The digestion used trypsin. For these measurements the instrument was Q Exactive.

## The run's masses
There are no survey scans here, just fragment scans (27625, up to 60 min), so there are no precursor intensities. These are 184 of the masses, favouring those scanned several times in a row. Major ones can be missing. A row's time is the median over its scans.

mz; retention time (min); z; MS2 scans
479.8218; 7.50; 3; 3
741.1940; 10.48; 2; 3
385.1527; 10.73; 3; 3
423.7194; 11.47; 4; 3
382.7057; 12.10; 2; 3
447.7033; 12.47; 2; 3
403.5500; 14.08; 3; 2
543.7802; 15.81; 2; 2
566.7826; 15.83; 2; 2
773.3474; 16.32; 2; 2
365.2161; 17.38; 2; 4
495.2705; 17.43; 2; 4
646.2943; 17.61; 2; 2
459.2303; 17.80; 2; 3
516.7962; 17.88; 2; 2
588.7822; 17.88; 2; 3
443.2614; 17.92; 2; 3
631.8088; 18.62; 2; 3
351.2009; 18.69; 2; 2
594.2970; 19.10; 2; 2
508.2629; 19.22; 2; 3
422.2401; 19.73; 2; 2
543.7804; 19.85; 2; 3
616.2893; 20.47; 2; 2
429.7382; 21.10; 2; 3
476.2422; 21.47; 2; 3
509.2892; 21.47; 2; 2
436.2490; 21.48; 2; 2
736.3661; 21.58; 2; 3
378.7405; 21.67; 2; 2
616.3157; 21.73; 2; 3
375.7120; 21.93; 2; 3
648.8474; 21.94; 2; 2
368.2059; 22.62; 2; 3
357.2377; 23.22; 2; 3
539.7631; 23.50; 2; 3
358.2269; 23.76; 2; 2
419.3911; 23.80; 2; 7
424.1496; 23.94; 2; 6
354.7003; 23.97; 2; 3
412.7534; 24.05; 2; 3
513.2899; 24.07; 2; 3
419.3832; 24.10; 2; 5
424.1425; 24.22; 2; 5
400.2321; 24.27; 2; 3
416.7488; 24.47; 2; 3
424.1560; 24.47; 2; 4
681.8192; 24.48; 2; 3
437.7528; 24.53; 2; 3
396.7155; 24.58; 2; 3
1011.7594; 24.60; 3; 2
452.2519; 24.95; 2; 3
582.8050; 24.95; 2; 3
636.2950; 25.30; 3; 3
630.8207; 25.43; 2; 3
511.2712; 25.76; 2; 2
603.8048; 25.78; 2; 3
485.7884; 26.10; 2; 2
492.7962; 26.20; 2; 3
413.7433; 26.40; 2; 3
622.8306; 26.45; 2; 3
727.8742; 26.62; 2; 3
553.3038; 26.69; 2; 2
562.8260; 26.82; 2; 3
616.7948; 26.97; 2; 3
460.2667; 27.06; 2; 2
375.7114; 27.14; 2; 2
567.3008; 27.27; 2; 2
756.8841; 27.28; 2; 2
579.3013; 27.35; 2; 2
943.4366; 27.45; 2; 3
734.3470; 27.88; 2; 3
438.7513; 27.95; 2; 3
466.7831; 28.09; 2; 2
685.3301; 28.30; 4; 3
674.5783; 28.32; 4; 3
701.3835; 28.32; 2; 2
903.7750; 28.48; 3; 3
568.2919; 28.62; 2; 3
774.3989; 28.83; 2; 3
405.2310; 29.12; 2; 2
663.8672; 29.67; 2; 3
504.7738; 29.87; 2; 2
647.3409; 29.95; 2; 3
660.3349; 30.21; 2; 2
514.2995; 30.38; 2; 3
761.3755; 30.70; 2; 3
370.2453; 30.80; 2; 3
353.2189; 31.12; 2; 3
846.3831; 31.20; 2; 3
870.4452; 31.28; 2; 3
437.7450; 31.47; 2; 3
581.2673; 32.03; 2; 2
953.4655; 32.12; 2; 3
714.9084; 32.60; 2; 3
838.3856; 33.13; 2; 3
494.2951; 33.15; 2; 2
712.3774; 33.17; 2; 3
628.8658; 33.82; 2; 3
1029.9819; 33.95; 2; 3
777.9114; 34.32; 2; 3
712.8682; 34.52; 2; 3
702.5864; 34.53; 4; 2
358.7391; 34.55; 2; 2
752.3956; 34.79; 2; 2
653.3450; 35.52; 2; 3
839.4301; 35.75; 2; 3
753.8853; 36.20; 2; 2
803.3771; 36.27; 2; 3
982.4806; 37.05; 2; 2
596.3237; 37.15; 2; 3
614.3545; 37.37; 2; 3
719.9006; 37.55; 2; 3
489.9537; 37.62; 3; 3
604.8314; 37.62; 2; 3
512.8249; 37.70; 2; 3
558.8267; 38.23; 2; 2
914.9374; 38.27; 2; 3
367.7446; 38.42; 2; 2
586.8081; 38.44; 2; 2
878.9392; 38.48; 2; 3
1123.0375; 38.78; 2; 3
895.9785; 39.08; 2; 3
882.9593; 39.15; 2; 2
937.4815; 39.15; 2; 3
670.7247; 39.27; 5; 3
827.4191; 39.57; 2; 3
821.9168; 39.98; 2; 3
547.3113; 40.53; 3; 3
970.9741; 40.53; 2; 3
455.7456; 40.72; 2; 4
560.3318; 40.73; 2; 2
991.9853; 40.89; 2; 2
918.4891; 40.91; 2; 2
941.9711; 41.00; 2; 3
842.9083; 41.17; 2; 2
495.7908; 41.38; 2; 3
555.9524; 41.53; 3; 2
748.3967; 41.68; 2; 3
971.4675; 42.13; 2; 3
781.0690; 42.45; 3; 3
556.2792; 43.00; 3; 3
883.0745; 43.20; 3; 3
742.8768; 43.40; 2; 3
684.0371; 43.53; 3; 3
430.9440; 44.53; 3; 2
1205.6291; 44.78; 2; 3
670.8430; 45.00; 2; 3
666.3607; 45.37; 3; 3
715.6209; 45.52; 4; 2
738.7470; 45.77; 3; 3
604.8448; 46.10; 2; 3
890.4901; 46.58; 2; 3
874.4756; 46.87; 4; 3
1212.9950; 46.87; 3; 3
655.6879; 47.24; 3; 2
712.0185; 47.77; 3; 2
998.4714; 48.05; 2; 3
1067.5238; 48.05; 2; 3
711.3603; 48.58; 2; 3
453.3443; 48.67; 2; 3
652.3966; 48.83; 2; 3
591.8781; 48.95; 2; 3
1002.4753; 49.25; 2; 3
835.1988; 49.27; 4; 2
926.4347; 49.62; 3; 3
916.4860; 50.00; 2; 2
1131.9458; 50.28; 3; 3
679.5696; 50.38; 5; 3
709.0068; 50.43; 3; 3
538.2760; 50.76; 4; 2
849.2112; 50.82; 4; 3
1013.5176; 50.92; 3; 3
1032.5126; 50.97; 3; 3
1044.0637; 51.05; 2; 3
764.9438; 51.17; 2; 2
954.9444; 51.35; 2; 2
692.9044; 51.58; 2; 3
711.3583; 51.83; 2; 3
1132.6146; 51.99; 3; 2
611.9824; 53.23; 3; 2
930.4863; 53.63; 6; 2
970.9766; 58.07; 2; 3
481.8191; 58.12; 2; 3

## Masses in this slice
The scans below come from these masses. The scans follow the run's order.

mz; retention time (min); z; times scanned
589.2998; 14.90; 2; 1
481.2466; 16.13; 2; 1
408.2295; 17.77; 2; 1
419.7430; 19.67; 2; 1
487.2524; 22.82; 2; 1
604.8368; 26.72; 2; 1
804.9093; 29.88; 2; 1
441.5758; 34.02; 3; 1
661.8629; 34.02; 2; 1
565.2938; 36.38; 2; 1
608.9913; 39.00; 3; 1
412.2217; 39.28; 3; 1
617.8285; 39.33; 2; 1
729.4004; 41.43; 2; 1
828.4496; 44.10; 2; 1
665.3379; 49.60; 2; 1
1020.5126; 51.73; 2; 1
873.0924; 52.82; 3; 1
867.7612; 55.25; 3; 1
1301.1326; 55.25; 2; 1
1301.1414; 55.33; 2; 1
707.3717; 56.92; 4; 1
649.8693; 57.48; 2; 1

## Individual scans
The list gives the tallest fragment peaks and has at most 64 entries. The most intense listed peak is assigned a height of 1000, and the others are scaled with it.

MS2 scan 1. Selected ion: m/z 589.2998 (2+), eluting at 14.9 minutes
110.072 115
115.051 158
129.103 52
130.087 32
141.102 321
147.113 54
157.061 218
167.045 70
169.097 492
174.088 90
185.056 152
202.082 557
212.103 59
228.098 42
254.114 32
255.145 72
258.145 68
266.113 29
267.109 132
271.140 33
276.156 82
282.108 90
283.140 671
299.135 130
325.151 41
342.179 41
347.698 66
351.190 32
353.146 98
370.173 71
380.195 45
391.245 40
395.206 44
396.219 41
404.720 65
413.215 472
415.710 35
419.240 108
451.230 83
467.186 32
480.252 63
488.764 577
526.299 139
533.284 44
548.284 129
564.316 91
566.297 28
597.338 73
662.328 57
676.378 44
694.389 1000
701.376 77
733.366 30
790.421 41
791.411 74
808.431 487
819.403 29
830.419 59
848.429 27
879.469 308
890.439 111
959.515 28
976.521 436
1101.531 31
Peaks accounted for: {"y1": 147.11, "y2": 276.16, "y3": 413.22, "y4": 526.30, "y5": 597.34, "y6": 694.39, "y6^2": 347.70, "y7": 808.43, "y7^2": 404.72, "y8": 879.47, "y9": 976.52, "y9^2": 488.76, "b2": 202.08, "b3": 299.14, "b4": 370.17, "y1-H2O": 129.10, "y1-NH3": 130.09, "y2-H2O": 258.15, "y3-H2O": 395.21, "y6-H2O": 676.38, "y7-H2O": 790.42, "y7-NH3": 791.41, "y9-NH3^2": 480.25, "b2-NH3": 185.06, "b3-NH3": 282.11, "b4-NH3": 353.15, "b5-NH3": 467.19, "a2": 174.09, "a3": 271.14, "a4": 342.18, "internal PA-CO": 141.10, "internal PA": 169.10, "internal NP": 212.10, "internal HE": 267.11, "internal NPA": 283.14, "internal IHE": 380.20, "internal PAIH": 419.24, "internal AIHE": 451.23, "internal PAIHE": 548.28, "internal PANPAI": 564.32, "Imm-H": 110.07}
Candidate: SNPANPAIHEK (99%)

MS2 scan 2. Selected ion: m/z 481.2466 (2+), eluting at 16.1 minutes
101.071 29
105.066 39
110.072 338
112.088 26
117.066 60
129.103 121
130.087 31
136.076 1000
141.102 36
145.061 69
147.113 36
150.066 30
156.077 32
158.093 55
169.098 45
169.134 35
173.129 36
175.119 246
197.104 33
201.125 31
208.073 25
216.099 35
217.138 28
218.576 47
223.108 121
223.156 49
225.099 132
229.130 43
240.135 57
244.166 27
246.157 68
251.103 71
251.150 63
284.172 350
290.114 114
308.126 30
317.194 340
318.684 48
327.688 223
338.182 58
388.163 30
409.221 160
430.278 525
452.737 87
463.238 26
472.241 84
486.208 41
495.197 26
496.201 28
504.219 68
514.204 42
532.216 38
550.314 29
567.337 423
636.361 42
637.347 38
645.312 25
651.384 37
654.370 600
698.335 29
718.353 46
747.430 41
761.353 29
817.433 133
Peaks accounted for: {"y1": 175.12, "y2": 246.16, "y3": 317.19, "y4": 430.28, "y5": 567.34, "y5^2": 284.17, "y6": 654.37, "y6^2": 327.69, "y7": 817.43, "y7^2": 409.22, "y8^2": 452.74, "b2": 145.06, "b3": 308.13, "b5": 532.22, "y1-NH3": 158.09, "y2-NH3": 229.13, "y5-NH3": 550.31, "y6-H2O": 636.36, "y6-NH3": 637.35, "y6-H2O^2": 318.68, "b3-H2O": 290.11, "b5-H2O": 514.20, "a2": 117.07, "a5": 504.22, "p-H2O^2": 472.24, "internal SH-CO": 197.10, "internal SY-CO": 223.11, "internal HL-CO": 223.16, "internal SH": 225.10, "internal SY": 251.10, "internal HL": 251.15, "internal SHL": 338.18, "internal YSH": 388.16, "Imm-H": 110.07, "Imm-R-NH3": 112.09, "Imm-Y": 136.08}
Candidate: GSYSHLAAR (99%)

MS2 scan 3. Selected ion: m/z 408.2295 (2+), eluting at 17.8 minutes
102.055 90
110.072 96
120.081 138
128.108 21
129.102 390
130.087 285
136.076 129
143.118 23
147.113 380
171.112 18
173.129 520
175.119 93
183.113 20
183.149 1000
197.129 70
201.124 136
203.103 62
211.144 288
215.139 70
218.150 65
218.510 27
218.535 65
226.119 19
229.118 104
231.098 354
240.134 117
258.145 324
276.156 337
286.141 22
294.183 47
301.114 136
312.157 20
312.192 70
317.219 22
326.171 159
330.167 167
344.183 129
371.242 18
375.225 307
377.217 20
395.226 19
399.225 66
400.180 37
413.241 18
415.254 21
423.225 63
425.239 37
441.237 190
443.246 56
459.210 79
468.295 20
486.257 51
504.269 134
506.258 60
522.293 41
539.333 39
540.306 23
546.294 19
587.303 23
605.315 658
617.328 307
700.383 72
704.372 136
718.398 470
Peaks accounted for: {"y1": 147.11, "y2": 276.16, "y3": 375.23, "y4": 504.27, "y5": 605.32, "y6": 718.40, "b2": 211.14, "b3": 312.19, "b4": 441.24, "b5": 540.31, "y1-H2O": 129.10, "y1-NH3": 130.09, "y2-H2O": 258.15, "y4-H2O": 486.26, "y5-H2O": 587.30, "y6-H2O": 700.38, "b3-H2O": 294.18, "b4-H2O": 423.23, "b5-H2O": 522.29, "a2": 183.15, "a4": 413.24, "p-H2O^2": 399.23, "internal LT-H2O": 197.13, "internal EV-CO": 201.12, "internal TE-CO": 203.10, "internal LT": 215.14, "internal EV": 229.12, "internal TE": 231.10, "internal TEV-H2O": 312.16, "internal LTE-H2O": 326.17, "internal TEV": 330.17, "internal LTE": 344.18, "internal TEVE": 459.21, "Imm-E": 102.06}
Candidate: PLTEVEK (90%)

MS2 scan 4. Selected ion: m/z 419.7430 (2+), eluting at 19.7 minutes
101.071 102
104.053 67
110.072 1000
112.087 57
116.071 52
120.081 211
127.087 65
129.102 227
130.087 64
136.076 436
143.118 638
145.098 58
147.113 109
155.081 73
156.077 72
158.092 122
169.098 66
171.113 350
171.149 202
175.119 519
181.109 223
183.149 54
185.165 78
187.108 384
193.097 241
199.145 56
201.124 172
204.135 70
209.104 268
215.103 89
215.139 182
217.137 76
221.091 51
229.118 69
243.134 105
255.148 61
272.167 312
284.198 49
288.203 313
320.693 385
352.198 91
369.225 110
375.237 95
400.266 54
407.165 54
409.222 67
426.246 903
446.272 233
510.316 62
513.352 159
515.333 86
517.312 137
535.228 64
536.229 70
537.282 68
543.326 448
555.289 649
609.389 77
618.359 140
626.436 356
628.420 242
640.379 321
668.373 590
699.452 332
Peaks accounted for: {"y1": 175.12, "y3": 369.23, "y4": 426.25, "y5": 555.29, "y6": 668.37, "b2": 171.11, "b3": 284.20, "y1-NH3": 158.09, "y2-NH3": 255.15, "y3-NH3": 352.20, "y4-NH3": 409.22, "y5-H2O": 537.28, "a2": 143.12, "Imm-R-NH3": 112.09}
Candidate: AVIEGPPR (99%)

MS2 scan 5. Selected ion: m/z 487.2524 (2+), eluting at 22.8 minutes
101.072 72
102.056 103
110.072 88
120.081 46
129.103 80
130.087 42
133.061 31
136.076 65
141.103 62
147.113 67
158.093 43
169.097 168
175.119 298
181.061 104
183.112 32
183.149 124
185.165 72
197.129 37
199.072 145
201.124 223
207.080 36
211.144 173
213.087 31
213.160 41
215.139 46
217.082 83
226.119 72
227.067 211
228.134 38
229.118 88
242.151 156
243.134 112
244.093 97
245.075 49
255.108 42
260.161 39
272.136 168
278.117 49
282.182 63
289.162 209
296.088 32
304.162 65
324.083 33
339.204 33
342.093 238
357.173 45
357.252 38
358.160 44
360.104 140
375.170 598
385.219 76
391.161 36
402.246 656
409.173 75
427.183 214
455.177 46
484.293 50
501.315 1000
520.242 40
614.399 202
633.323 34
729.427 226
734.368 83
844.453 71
Peaks accounted for: {"y1": 175.12, "y2": 289.16, "y3": 402.25, "y4": 501.32, "y5": 614.40, "y6": 729.43, "y7": 844.45, "b2": 245.08, "b3": 360.10, "y1-NH3": 158.09, "y2-NH3": 272.14, "y3-NH3": 385.22, "y4-NH3": 484.29, "b2-H2O": 227.07, "b3-H2O": 342.09, "b4-H2O": 455.18, "a1": 102.06, "a2": 217.08, "internal IV-CO": 185.17, "internal DI-CO": 201.12, "internal IV": 213.16, "internal IN": 228.13, "internal DI": 229.12}
Candidate: EDDIVINR (99%)

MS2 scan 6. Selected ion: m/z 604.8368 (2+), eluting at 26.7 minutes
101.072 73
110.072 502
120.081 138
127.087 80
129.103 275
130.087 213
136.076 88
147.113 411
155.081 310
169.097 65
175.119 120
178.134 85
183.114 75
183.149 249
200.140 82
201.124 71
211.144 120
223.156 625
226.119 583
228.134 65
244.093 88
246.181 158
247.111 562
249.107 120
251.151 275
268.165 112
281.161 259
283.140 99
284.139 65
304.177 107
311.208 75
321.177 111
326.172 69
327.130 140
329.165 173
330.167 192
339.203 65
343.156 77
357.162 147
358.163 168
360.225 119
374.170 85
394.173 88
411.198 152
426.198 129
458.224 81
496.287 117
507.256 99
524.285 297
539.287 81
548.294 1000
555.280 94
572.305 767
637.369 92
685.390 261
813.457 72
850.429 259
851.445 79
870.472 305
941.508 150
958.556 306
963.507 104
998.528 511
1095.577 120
Peaks accounted for: {"y1": 147.11, "y2": 246.18, "y3": 360.23, "y5": 572.31, "y6": 685.39, "y7": 813.46, "y8": 870.47, "y9": 941.51, "y10": 998.53, "y11": 1095.58, "y11^2": 548.29, "b2": 211.14, "b3": 268.17, "b4": 339.20, "b6": 524.29, "b7": 637.37, "y1-H2O": 129.10, "y1-NH3": 130.09, "y4-NH3": 458.22, "y5-NH3": 555.28, "y11-H2O^2": 539.29, "b6-NH3": 507.26, "a2": 183.15, "a4": 311.21, "a6": 496.29, "internal PG-CO": 127.09, "internal PG": 155.08, "internal PGA": 226.12, "internal PGAG": 283.14, "internal LPD": 326.17, "internal PDN": 327.13, "internal PGAGQ": 411.20, "internal PDNV": 426.20, "Imm-Q": 101.07}
Candidate: LPGAGQLPDNVK (99%)

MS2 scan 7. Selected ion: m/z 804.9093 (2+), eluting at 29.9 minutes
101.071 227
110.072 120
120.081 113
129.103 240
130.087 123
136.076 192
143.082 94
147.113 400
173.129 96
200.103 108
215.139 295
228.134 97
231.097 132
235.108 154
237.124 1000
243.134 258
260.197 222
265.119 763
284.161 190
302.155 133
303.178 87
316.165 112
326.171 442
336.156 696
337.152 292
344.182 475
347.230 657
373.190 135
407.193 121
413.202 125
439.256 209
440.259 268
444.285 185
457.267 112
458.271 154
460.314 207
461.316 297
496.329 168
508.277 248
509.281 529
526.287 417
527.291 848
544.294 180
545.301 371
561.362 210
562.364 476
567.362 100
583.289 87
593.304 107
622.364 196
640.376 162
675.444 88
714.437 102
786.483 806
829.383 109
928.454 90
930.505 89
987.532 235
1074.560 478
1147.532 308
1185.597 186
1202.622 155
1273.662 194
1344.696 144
Peaks accounted for: {"y1": 147.11, "y4": 496.33, "y5": 567.36, "y6": 714.44, "y8": 930.51, "y9": 987.53, "y10": 1074.56, "y11": 1202.62, "y12": 1273.66, "y13": 1344.70, "b2": 265.12, "b3": 336.16, "b4": 407.19, "y1-H2O": 129.10, "y1-NH3": 130.09, "y11-NH3": 1185.60, "y11-NH3^2": 593.30, "a2": 237.12, "Imm-Q": 101.07, "Imm-H": 110.07, "Imm-F": 120.08, "Imm-Y": 136.08}
Candidate: TYAAQSGSEFAHLVK (98%)

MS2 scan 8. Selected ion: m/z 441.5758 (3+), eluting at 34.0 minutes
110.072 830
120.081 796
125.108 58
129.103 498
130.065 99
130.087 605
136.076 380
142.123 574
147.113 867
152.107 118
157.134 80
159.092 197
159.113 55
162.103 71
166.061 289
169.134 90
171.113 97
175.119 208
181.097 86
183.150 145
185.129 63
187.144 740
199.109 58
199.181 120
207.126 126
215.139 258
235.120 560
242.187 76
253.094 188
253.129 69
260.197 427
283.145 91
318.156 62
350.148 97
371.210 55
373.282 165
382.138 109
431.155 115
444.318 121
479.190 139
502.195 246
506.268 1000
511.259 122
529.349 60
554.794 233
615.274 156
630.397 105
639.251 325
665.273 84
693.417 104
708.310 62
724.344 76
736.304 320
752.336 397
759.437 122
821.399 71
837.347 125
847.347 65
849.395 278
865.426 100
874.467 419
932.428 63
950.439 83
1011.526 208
Peaks accounted for: {"y1": 147.11, "y2": 260.20, "y3": 373.28, "y3^2": 187.14, "y4": 444.32, "y5": 630.40, "y6": 759.44, "y7": 874.47, "y8": 1011.53, "y8^2": 506.27, "y9^2": 554.79, "b2": 215.14, "b8": 950.44, "y1-H2O": 129.10, "y1-NH3": 130.09, "y2-H2O": 242.19, "b8-H2O": 932.43, "internal AL-CO": 157.13, "internal TP-CO": 171.11, "internal TP-H2O": 181.10, "internal AL": 185.13, "internal TP": 199.11, "internal PH-CO": 207.13, "internal PH": 235.12, "internal HD": 253.09, "internal PHD": 350.15, "internal WAL": 371.21, "internal HDE": 382.14, "internal DEW": 431.16, "internal PHDE": 479.19, "internal DEWA": 502.20, "internal PHDEW": 665.27, "internal PHDEWA": 736.30, "Imm-H": 110.07, "Imm-W": 159.09}
Candidate: ITPHDEWALIK (99%)

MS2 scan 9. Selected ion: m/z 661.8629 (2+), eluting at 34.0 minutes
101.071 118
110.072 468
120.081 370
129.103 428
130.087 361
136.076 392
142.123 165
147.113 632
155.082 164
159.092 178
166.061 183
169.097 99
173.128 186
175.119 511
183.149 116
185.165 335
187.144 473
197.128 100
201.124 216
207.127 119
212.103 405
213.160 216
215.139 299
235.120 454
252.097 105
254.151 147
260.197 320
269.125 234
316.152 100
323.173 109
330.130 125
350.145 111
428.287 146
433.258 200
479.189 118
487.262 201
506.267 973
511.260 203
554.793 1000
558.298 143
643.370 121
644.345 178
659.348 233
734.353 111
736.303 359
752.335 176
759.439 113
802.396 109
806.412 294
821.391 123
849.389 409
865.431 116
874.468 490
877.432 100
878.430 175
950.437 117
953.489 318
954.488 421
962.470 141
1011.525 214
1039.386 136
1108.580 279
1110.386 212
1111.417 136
The same neutral mass as scan 8, in a different charge state and at about the same time. The peaks in common include that scan's b8, y1, y2, y6, y7, y8, y8^2 and y9^2.
Peaks accounted for: {"y1": 147.11, "y2": 260.20, "y6": 759.44, "y7": 874.47, "y8": 1011.53, "y8^2": 506.27, "y9": 1108.58, "y9^2": 554.79, "b2": 215.14, "b8": 950.44, "y1-H2O": 129.10, "y1-NH3": 130.09, "b2-H2O": 197.13, "a2": 187.14, "internal PHD": 350.15, "internal PHDE": 479.19, "internal PHDEWA": 736.30, "Imm-H": 110.07, "Imm-W": 159.09}
Candidate: ITPHDEWALIK (99%)

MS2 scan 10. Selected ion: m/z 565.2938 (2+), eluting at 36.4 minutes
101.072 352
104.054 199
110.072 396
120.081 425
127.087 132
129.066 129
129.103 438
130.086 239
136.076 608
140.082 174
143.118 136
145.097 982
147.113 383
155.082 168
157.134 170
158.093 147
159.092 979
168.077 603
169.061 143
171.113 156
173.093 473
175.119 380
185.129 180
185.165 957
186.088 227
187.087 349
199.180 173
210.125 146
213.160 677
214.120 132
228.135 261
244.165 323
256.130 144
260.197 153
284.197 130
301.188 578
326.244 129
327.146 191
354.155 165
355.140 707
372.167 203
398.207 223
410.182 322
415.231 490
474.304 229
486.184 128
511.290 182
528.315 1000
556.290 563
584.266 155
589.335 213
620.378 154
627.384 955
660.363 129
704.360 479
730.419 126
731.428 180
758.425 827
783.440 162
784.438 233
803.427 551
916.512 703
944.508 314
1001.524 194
Peaks accounted for: {"y1": 147.11, "y2": 244.17, "y3": 301.19, "y4": 415.23, "y5": 528.32, "y6": 627.38, "y7": 758.43, "y8": 944.51, "y9": 1001.52, "b2": 186.09, "b3": 372.17, "y1-H2O": 129.10, "y1-NH3": 130.09, "y4-NH3": 398.21, "y5-NH3": 511.29, "b2-H2O": 168.08, "b2-NH3": 169.06, "b3-H2O": 354.16, "b3-NH3": 355.14, "b4-NH3": 486.18, "b5-H2O": 584.27, "a1": 101.07, "a2": 158.09, "p-H2O^2": 556.29, "internal GP-CO": 127.09, "internal GP": 155.08, "internal VL-CO": 185.17, "internal VL": 213.16, "internal LN": 228.14, "Imm-M": 104.05, "Imm-W": 159.09}
Candidate: QGWMVLNGPK (99%)

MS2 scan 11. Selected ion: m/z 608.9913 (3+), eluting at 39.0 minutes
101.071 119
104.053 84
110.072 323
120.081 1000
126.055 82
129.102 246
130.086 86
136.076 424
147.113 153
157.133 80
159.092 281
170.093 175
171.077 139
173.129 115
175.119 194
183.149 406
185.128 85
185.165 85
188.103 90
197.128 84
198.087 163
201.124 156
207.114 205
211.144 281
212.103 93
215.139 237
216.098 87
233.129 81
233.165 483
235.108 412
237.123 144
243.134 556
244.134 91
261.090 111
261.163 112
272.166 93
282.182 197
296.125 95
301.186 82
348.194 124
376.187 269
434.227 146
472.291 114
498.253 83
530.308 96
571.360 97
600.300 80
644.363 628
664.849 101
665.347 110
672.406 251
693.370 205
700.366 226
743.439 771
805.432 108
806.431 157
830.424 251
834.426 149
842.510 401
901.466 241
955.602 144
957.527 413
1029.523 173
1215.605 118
Peaks accounted for: {"y1": 175.12, "y4": 530.31, "y5": 693.37, "y6": 830.42, "y7": 901.47, "y8": 1029.52, "y9": 1215.61, "y10^2": 664.85, "y11^2": 700.37, "y13^2": 805.43, "b2": 216.10, "b2-H2O": 198.09, "b3-NH3": 296.13, "a1": 101.07, "a2": 188.10, "internal PLA": 282.18, "Imm-H": 110.07, "Imm-Y": 136.08, "Imm-W": 159.09, "y10^2 isotope": 665.35}
Candidate: QSPLALWQAHYVQQR (99%)

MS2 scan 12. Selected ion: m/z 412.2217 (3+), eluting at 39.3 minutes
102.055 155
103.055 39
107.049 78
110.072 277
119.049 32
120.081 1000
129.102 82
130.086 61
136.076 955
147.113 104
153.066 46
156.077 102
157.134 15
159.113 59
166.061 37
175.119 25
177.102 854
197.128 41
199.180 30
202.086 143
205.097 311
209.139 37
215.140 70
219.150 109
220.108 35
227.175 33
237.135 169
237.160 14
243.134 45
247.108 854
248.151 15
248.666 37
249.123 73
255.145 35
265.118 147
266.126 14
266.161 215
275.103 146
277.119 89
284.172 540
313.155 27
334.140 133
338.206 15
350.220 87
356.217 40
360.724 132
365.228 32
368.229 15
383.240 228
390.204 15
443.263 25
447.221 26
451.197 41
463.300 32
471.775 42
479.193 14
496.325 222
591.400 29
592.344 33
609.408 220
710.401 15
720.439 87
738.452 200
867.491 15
Peaks accounted for: {"y1": 147.11, "y2": 284.17, "y3": 383.24, "y4": 496.33, "y4^2": 248.67, "y5": 609.41, "y6": 738.45, "y7^2": 443.26, "y8^2": 471.78, "y1-H2O": 129.10, "y1-NH3": 130.09, "y2-H2O": 266.16, "y3-H2O": 365.23, "y6-H2O": 720.44, "y6-H2O^2": 360.72, "b2-H2O": 275.10, "b4-H2O": 479.19, "a1": 102.06, "a2": 265.12, "internal GF-CO": 177.10, "internal LL-CO": 199.18, "internal GF": 205.10, "internal VH-CO": 209.14, "internal EL-CO": 215.14, "internal LL": 227.18, "internal VH": 237.14, "internal EL": 243.13, "internal FE-CO": 249.12, "internal FE": 277.12, "internal GFE": 334.14, "internal ELL-H2O": 338.21, "internal LVH": 350.22, "internal ELL": 356.22, "internal FEL": 390.20, "internal GFEL": 447.22, "internal LLVH": 463.30, "Imm-H": 110.07, "Imm-F": 120.08, "Imm-Y": 136.08}
Candidate: EYGFELLVHK (99%)

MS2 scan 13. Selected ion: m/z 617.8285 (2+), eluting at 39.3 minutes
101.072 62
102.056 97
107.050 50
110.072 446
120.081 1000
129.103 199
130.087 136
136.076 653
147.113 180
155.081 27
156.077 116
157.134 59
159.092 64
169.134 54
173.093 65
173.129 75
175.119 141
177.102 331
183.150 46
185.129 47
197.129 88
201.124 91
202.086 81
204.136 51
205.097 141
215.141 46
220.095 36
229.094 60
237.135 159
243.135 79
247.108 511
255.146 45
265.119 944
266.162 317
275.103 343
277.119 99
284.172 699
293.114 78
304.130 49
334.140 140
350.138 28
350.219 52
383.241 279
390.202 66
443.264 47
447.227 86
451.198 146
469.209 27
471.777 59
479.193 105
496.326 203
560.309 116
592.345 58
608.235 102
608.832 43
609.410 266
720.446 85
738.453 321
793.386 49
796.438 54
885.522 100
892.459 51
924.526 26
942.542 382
Same neutral mass as scan 12, in a different charge state and at about the same time. Shared peaks include scan 12's y1, y2, y3, y4, y5, y6, y7^2 and y8^2.
Peaks accounted for: {"y1": 147.11, "y2": 284.17, "y3": 383.24, "y4": 496.33, "y5": 609.41, "y6": 738.45, "y7": 885.52, "y7^2": 443.26, "y8": 942.54, "y8^2": 471.78, "b2": 293.11, "b3": 350.14, "y1-H2O": 129.10, "y1-NH3": 130.09, "y2-H2O": 266.16, "y6-H2O": 720.45, "y8-H2O": 924.53, "b2-H2O": 275.10, "b4-H2O": 479.19, "b5-H2O": 608.24, "a1": 102.06, "a2": 265.12, "internal GF-CO": 177.10, "internal GF": 205.10, "internal EL-CO": 215.14, "internal VH": 237.14, "internal EL": 243.14, "internal FE": 277.12, "internal GFE": 334.14, "internal LVH": 350.22, "internal FEL": 390.20, "internal GFEL": 447.23, "Imm-H": 110.07, "Imm-F": 120.08, "Imm-Y": 136.08}
Candidate: EYGFELLVHK (99%)

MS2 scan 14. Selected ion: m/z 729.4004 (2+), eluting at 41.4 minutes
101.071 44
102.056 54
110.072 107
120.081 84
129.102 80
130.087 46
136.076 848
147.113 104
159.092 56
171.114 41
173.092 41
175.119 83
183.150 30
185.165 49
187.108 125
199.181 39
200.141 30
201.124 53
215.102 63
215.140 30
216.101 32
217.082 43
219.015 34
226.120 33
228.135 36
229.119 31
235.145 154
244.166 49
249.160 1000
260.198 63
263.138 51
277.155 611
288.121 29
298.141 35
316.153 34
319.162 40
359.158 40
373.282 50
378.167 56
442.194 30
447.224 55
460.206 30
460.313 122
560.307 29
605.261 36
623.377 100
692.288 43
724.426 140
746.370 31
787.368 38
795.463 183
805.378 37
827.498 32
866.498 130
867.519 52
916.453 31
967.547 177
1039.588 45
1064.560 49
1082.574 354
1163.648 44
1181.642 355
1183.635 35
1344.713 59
Peaks accounted for: {"y1": 147.11, "y2": 260.20, "y3": 373.28, "y4": 460.31, "y5": 623.38, "y6": 724.43, "y7": 795.46, "y8": 866.50, "y9": 967.55, "y10": 1082.57, "y11": 1181.64, "y12": 1344.71, "b2": 277.16, "y1-H2O": 129.10, "y1-NH3": 130.09, "y10-H2O": 1064.56, "a2": 249.16, "internal TA": 173.09, "internal VD-CO": 187.11, "internal SL": 201.12, "internal VD": 215.10, "internal DT": 217.08, "internal YV-CO": 235.15, "internal YV": 263.14, "internal DTA": 288.12, "internal VDT-H2O": 298.14, "internal VDT": 316.15, "internal DTAA": 359.16, "internal YVD": 378.17, "Imm-Y": 136.08}
Candidate: IYVDTAATYSLLK (99%)

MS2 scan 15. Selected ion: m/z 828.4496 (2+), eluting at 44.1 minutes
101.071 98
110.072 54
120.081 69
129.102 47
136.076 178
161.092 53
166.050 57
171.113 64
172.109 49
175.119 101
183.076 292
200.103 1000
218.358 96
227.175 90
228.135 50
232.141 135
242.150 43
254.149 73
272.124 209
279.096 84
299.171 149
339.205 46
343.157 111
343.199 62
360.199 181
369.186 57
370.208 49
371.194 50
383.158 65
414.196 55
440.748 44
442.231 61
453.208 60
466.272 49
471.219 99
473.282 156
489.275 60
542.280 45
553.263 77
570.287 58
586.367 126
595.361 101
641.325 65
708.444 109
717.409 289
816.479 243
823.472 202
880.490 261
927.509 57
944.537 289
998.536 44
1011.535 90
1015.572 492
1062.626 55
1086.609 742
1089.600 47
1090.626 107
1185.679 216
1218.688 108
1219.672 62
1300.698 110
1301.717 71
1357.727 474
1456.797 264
Peaks accounted for: {"y1": 175.12, "y2": 232.14, "y3": 360.20, "y4": 473.28, "y5": 586.37, "y6": 717.41, "y7": 816.48, "y8": 944.54, "y9": 1015.57, "y10": 1086.61, "y11": 1185.68, "y12": 1300.70, "y13": 1357.73, "y14": 1456.80, "b2": 200.10, "b3": 299.17, "b5": 471.22, "b6": 570.29, "b7": 641.33, "y8-NH3": 927.51, "y9-NH3": 998.54, "b2-NH3": 183.08, "b5-H2O": 453.21, "b6-NH3": 553.26, "a2": 172.11, "internal VA": 171.11, "internal LL": 227.18, "internal QV": 228.14, "internal LQ": 242.15, "internal VGD": 272.12, "internal VAAQ": 370.21, "internal VGDV": 371.19, "Imm-Q": 101.07}
Candidate: AQVGDVAAQVMLLQGR (99%)

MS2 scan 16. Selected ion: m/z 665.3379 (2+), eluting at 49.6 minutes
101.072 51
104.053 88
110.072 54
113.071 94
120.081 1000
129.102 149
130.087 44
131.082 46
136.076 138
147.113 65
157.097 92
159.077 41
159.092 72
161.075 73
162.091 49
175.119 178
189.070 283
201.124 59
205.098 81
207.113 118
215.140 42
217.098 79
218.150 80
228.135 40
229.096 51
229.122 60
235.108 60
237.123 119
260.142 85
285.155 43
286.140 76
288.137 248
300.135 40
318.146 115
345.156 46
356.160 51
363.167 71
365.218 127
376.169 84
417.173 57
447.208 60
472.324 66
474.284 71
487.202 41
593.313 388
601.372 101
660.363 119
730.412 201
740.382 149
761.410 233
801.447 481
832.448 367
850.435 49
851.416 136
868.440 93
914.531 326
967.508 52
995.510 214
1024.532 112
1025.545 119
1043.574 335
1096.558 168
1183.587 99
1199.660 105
Peaks accounted for: {"y1": 147.11, "y2": 218.15, "y3": 365.22, "y5": 593.31, "y6": 740.38, "y7": 868.44, "y8": 967.51, "y9": 1024.53, "b2": 159.08, "b4": 363.17, "y1-H2O": 129.10, "y1-NH3": 130.09, "y2-NH3": 201.12, "y7-NH3": 851.42, "b3-H2O": 288.14, "b4-H2O": 345.16, "a2": 131.08, "internal GVQ": 285.16, "internal FPM": 376.17, "internal PMFA": 447.21, "Imm-Q": 101.07, "Imm-M": 104.05, "Imm-F": 120.08}
Candidate: GTFGVQFPMFAK (99%)
Likely also present: MGVELAEELLAR, 2+, precursor 665.86. Ions: y1 175.12, b2 189.07, y4 472.32, y5 601.37, y6 730.41, y7 801.45, y8 914.53, y9 1043.57, y11 1199.66

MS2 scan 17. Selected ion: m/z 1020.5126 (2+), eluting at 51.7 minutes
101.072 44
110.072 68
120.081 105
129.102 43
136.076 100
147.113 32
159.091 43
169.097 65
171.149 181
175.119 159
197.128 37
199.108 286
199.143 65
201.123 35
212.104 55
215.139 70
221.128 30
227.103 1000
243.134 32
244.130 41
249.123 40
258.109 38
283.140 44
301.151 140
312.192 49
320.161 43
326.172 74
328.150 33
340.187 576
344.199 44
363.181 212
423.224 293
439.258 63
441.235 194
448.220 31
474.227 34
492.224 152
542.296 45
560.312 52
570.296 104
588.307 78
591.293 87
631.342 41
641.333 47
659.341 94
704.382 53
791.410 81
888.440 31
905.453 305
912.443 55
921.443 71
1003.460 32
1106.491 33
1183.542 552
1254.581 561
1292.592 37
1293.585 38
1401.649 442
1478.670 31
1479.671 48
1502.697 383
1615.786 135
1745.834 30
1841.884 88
Peaks accounted for: {"y1": 175.12, "y3": 363.18, "y4": 492.22, "y5": 591.29, "y6": 704.38, "y7": 791.41, "y8": 905.45, "y10": 1183.54, "y11": 1254.58, "y12": 1401.65, "y13": 1502.70, "y14": 1615.79, "y16": 1841.88, "y16^2": 921.44, "b2": 199.14, "y9-NH3": 1003.46, "y16-H2O^2": 912.44, "a2": 171.15, "internal VP": 197.13, "internal PE-CO": 199.11, "internal SL": 201.12, "internal LT": 215.14, "internal TF-CO": 221.13, "internal PE": 227.10, "internal EL": 243.13, "internal TF": 249.12, "internal TFA": 320.16, "internal VPE": 326.17, "internal PEL": 340.19, "internal VPEL": 439.26, "internal PELT": 441.24, "internal PELTF": 588.31, "internal PELTFA": 659.34, "Imm-F": 120.08, "Imm-Y": 136.08}
Candidate: VVPELTFAYDNSLVEGMR (99%)

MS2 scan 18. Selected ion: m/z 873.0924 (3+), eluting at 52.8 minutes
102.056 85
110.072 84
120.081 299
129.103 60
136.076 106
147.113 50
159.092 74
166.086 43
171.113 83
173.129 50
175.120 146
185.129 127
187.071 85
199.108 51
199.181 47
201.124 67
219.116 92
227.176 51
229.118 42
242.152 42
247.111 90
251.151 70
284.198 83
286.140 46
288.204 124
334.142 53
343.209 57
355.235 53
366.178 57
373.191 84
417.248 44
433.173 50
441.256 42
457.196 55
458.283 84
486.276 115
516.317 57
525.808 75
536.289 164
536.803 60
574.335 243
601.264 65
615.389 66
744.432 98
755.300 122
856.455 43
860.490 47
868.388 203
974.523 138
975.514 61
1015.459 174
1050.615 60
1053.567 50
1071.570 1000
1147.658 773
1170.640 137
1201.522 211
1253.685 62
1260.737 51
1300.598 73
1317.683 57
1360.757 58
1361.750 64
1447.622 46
Peaks accounted for: {"y1": 175.12, "y2": 288.20, "y3": 417.25, "y4": 516.32, "y5": 615.39, "y6": 744.43, "y8": 974.52, "y9": 1071.57, "y9^2": 536.29, "y10": 1170.64, "y11": 1317.68, "b2": 251.15, "b3": 366.18, "b6": 755.30, "b7": 868.39, "b8": 1015.46, "b10": 1201.52, "b10^2": 601.26, "b11": 1300.60, "b12": 1447.62, "y9-H2O": 1053.57, "y11-CH4SO": 1253.69, "internal PT-CO": 171.11, "internal GE": 187.07, "internal PT": 199.11, "internal EV-CO": 201.12, "internal VM[Oxidation]-CO": 219.12, "internal EV": 229.12, "internal VM[Oxidation]": 247.11, "internal GEV": 286.14, "internal FGE": 334.14, "internal PTEE": 457.20, "Imm-E": 102.06, "Imm-H": 110.07, "Imm-F": 120.08}
Candidate: LHDMEELFGEVM[Oxidation]VPTEEVVEIR (99%)

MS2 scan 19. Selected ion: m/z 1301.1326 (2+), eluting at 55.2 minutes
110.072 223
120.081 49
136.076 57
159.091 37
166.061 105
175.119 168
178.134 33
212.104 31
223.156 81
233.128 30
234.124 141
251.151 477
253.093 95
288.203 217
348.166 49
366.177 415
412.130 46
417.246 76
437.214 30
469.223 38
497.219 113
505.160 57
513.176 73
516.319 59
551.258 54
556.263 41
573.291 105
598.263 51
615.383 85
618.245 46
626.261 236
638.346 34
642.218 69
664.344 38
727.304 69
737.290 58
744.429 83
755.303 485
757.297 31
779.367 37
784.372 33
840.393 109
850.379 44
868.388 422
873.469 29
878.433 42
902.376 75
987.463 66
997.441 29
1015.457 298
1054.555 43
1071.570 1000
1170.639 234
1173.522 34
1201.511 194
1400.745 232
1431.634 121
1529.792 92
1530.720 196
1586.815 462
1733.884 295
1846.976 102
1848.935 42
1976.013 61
Against scan 18, this peptide measures about 16.00 Da lighter. The peaks in common include scan 18's y1, y2, y3, y4, y5, y6, y9 and y10. Moved by the same mass: scan 18's b12 to 1431.63.
Peaks accounted for: {"y1": 175.12, "y2": 288.20, "y3": 417.25, "y4": 516.32, "y5": 615.38, "y6": 744.43, "y7": 873.47, "y9": 1071.57, "y10": 1170.64, "y12": 1400.75, "y13": 1529.79, "y14": 1586.82, "y15": 1733.88, "y16": 1846.98, "y17": 1976.01, "b2": 251.15, "b3": 366.18, "b4": 497.22, "b5": 626.26, "b6": 755.30, "b7": 868.39, "b8": 1015.46, "b10": 1201.51, "b12": 1431.63, "b3-H2O": 348.17, "b6-H2O": 737.29, "b7-H2O": 850.38, "b8-H2O": 997.44, "a2": 223.16, "a4": 469.22, "a5": 598.26, "a7": 840.39, "a8": 987.46, "a10": 1173.52, "internal HD": 253.09, "internal DMEE": 505.16, "internal HDME": 513.18, "internal PTEEV": 556.26, "Imm-H": 110.07, "Imm-F": 120.08}
Candidate: LHDMEELFGEVMVPTEEVVEIR (99%)

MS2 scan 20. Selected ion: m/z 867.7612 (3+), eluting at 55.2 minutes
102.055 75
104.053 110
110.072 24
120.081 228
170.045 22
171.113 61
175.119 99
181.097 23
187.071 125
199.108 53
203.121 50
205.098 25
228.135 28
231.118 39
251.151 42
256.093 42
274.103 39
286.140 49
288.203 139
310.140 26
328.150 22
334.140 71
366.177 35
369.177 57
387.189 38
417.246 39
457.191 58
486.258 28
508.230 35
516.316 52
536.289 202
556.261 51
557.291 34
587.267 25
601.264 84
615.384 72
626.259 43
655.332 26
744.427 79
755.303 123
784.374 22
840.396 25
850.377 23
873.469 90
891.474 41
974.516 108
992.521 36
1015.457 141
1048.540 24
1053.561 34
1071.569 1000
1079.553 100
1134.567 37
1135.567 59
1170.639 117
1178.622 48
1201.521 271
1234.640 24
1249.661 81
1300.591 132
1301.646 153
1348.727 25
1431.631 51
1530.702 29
The same neutral mass as scan 19, at another charge and at about the same time. Shared peaks include that scan's y2, y3, y4, y5, y6, y7, y9 and y10.
Peaks accounted for: {"y1": 175.12, "y2": 288.20, "y3": 417.25, "y4": 516.32, "y5": 615.38, "y6": 744.43, "y7": 873.47, "y8": 974.52, "y9": 1071.57, "y9^2": 536.29, "y10": 1170.64, "y20^3": 784.37, "b2": 251.15, "b3": 366.18, "b5": 626.26, "b6": 755.30, "b8": 1015.46, "b8^2": 508.23, "b10": 1201.52, "b10^2": 601.26, "b11": 1300.59, "b12": 1431.63, "b13": 1530.70, "y9-H2O": 1053.56, "b7-H2O": 850.38, "internal PT-CO": 171.11, "internal PT-H2O": 181.10, "internal GE": 187.07, "internal PT": 199.11, "internal VM-CO": 203.12, "internal FG": 205.10, "internal VM": 231.12, "internal GEV": 286.14, "internal PTE-H2O": 310.14, "internal PTE": 328.15, "internal FGE": 334.14, "internal PTEE": 457.19, "internal PTEEV": 556.26, "internal PTEEVV": 655.33, "Imm-E": 102.06, "Imm-M": 104.05, "Imm-H": 110.07, "Imm-F": 120.08}
Candidate: LHDMEELFGEVMVPTEEVVEIR (99%)

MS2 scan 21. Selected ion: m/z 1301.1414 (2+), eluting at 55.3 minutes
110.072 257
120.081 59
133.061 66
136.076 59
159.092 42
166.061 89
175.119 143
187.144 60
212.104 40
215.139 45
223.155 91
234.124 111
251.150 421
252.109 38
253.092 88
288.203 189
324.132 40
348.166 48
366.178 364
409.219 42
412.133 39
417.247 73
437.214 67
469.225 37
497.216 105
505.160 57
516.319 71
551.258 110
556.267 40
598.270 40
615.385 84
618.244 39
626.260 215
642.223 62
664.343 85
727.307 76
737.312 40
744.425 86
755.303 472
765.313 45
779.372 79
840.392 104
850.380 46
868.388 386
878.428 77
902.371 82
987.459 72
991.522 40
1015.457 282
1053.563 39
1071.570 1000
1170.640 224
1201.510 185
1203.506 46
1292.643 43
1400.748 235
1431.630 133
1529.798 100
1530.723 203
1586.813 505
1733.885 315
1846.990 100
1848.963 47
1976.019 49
Same neutral mass as scan 20, at another charge and at about the same time. Shared peaks include scan 20's y1, y2, y3, y4, y5, y6, y9 and y10.
Peaks accounted for: {"y1": 175.12, "y2": 288.20, "y3": 417.25, "y4": 516.32, "y5": 615.39, "y6": 744.43, "y9": 1071.57, "y10": 1170.64, "y12": 1400.75, "y13": 1529.80, "y14": 1586.81, "y15": 1733.89, "y17": 1976.02, "b2": 251.15, "b3": 366.18, "b4": 497.22, "b5": 626.26, "b6": 755.30, "b7": 868.39, "b8": 1015.46, "b12": 1431.63, "y9-H2O": 1053.56, "b3-H2O": 348.17, "b7-H2O": 850.38, "a2": 223.16, "a4": 469.23, "a5": 598.27, "a6": 727.31, "a7": 840.39, "a8": 987.46, "internal HD": 253.09, "internal DMEE": 505.16, "Imm-H": 110.07, "Imm-F": 120.08}
Candidate: LHDMEELFGEVMVPTEEVVEIR (99%)

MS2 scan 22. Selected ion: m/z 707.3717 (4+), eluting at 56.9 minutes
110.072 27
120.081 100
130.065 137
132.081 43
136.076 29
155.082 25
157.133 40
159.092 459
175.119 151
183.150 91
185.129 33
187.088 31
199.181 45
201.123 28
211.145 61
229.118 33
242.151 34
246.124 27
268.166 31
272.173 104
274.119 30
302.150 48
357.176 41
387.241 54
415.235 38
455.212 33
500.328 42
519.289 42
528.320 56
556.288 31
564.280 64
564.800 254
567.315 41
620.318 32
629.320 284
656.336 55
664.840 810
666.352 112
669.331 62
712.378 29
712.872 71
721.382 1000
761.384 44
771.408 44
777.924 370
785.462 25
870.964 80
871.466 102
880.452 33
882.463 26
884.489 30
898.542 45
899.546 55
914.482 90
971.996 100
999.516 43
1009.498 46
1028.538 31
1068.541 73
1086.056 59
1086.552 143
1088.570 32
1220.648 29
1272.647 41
Peaks accounted for: {"y1": 175.12, "y4": 564.28, "y9^2": 564.80, "y10^2": 629.32, "y11^2": 664.84, "y12^2": 721.38, "y13^2": 777.92, "y14^2": 870.96, "y15^2": 914.48, "y16^2": 972.00, "y17^2": 1028.54, "y18^2": 1086.06, "b3": 302.15, "b4": 415.24, "b5": 528.32, "b7": 771.41, "b8": 884.49, "b9": 999.52, "b10": 1086.55, "y9-NH3^2": 556.29, "y10-H2O^2": 620.32, "y12-H2O^2": 712.38, "y12-NH3^2": 712.87, "b2-H2O": 187.09, "b10-H2O": 1068.54, "a4": 387.24, "a5": 500.33, "internal GP": 155.08, "internal LA-CO": 157.13, "internal PL-CO": 183.15, "internal LA": 185.13, "internal DI-CO": 201.12, "internal PL": 211.15, "internal DI": 229.12, "internal LQ": 242.15, "internal SW-CO": 246.12, "internal GPL": 268.17, "internal SW": 274.12, "internal LQD": 357.18, "internal PLLQD": 567.32, "Imm-H": 110.07, "Imm-F": 120.08, "Imm-Y": 136.08, "Imm-W": 159.09, "y14^2 isotope": 871.47}
Candidate: FGPLLQDIDSWLLAEGTHLRPYER (99%)

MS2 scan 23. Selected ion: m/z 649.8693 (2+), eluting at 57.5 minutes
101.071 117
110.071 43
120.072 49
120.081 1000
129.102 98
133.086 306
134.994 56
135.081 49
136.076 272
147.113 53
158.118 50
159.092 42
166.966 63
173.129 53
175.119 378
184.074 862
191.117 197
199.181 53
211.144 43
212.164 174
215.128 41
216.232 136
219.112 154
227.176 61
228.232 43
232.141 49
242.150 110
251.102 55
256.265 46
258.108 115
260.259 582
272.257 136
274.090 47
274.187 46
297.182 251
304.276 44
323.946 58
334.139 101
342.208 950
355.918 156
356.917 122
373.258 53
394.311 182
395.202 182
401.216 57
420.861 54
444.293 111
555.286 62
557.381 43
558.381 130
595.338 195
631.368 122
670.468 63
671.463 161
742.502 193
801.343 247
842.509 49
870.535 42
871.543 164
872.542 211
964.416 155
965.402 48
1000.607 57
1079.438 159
Peaks accounted for: -
Candidate: unidentified

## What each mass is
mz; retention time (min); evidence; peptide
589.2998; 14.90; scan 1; SNPANPAIHEK
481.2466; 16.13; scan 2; GSYSHLAAR
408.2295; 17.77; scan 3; PLTEVEK
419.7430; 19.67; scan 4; AVIEGPPR
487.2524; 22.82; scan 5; EDDIVINR
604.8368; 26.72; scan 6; LPGAGQLPDNVK
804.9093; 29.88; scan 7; TYAAQSGSEFAHLVK
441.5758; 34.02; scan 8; ITPHDEWALIK
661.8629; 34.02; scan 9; ITPHDEWALIK
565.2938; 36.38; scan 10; QGWMVLNGPK
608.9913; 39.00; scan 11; QSPLALWQAHYVQQR
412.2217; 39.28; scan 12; EYGFELLVHK
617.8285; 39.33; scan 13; EYGFELLVHK
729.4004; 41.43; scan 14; IYVDTAATYSLLK
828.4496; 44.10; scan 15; AQVGDVAAQVMLLQGR
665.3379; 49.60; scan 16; GTFGVQFPMFAK
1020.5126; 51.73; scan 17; VVPELTFAYDNSLVEGMR
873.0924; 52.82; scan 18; LHDMEELFGEVM[Oxidation]VPTEEVVEIR
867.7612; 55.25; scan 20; LHDMEELFGEVMVPTEEVVEIR
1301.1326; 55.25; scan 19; LHDMEELFGEVMVPTEEVVEIR
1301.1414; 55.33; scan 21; LHDMEELFGEVMVPTEEVVEIR
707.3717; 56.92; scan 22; FGPLLQDIDSWLLAEGTHLRPYER
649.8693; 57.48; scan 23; no label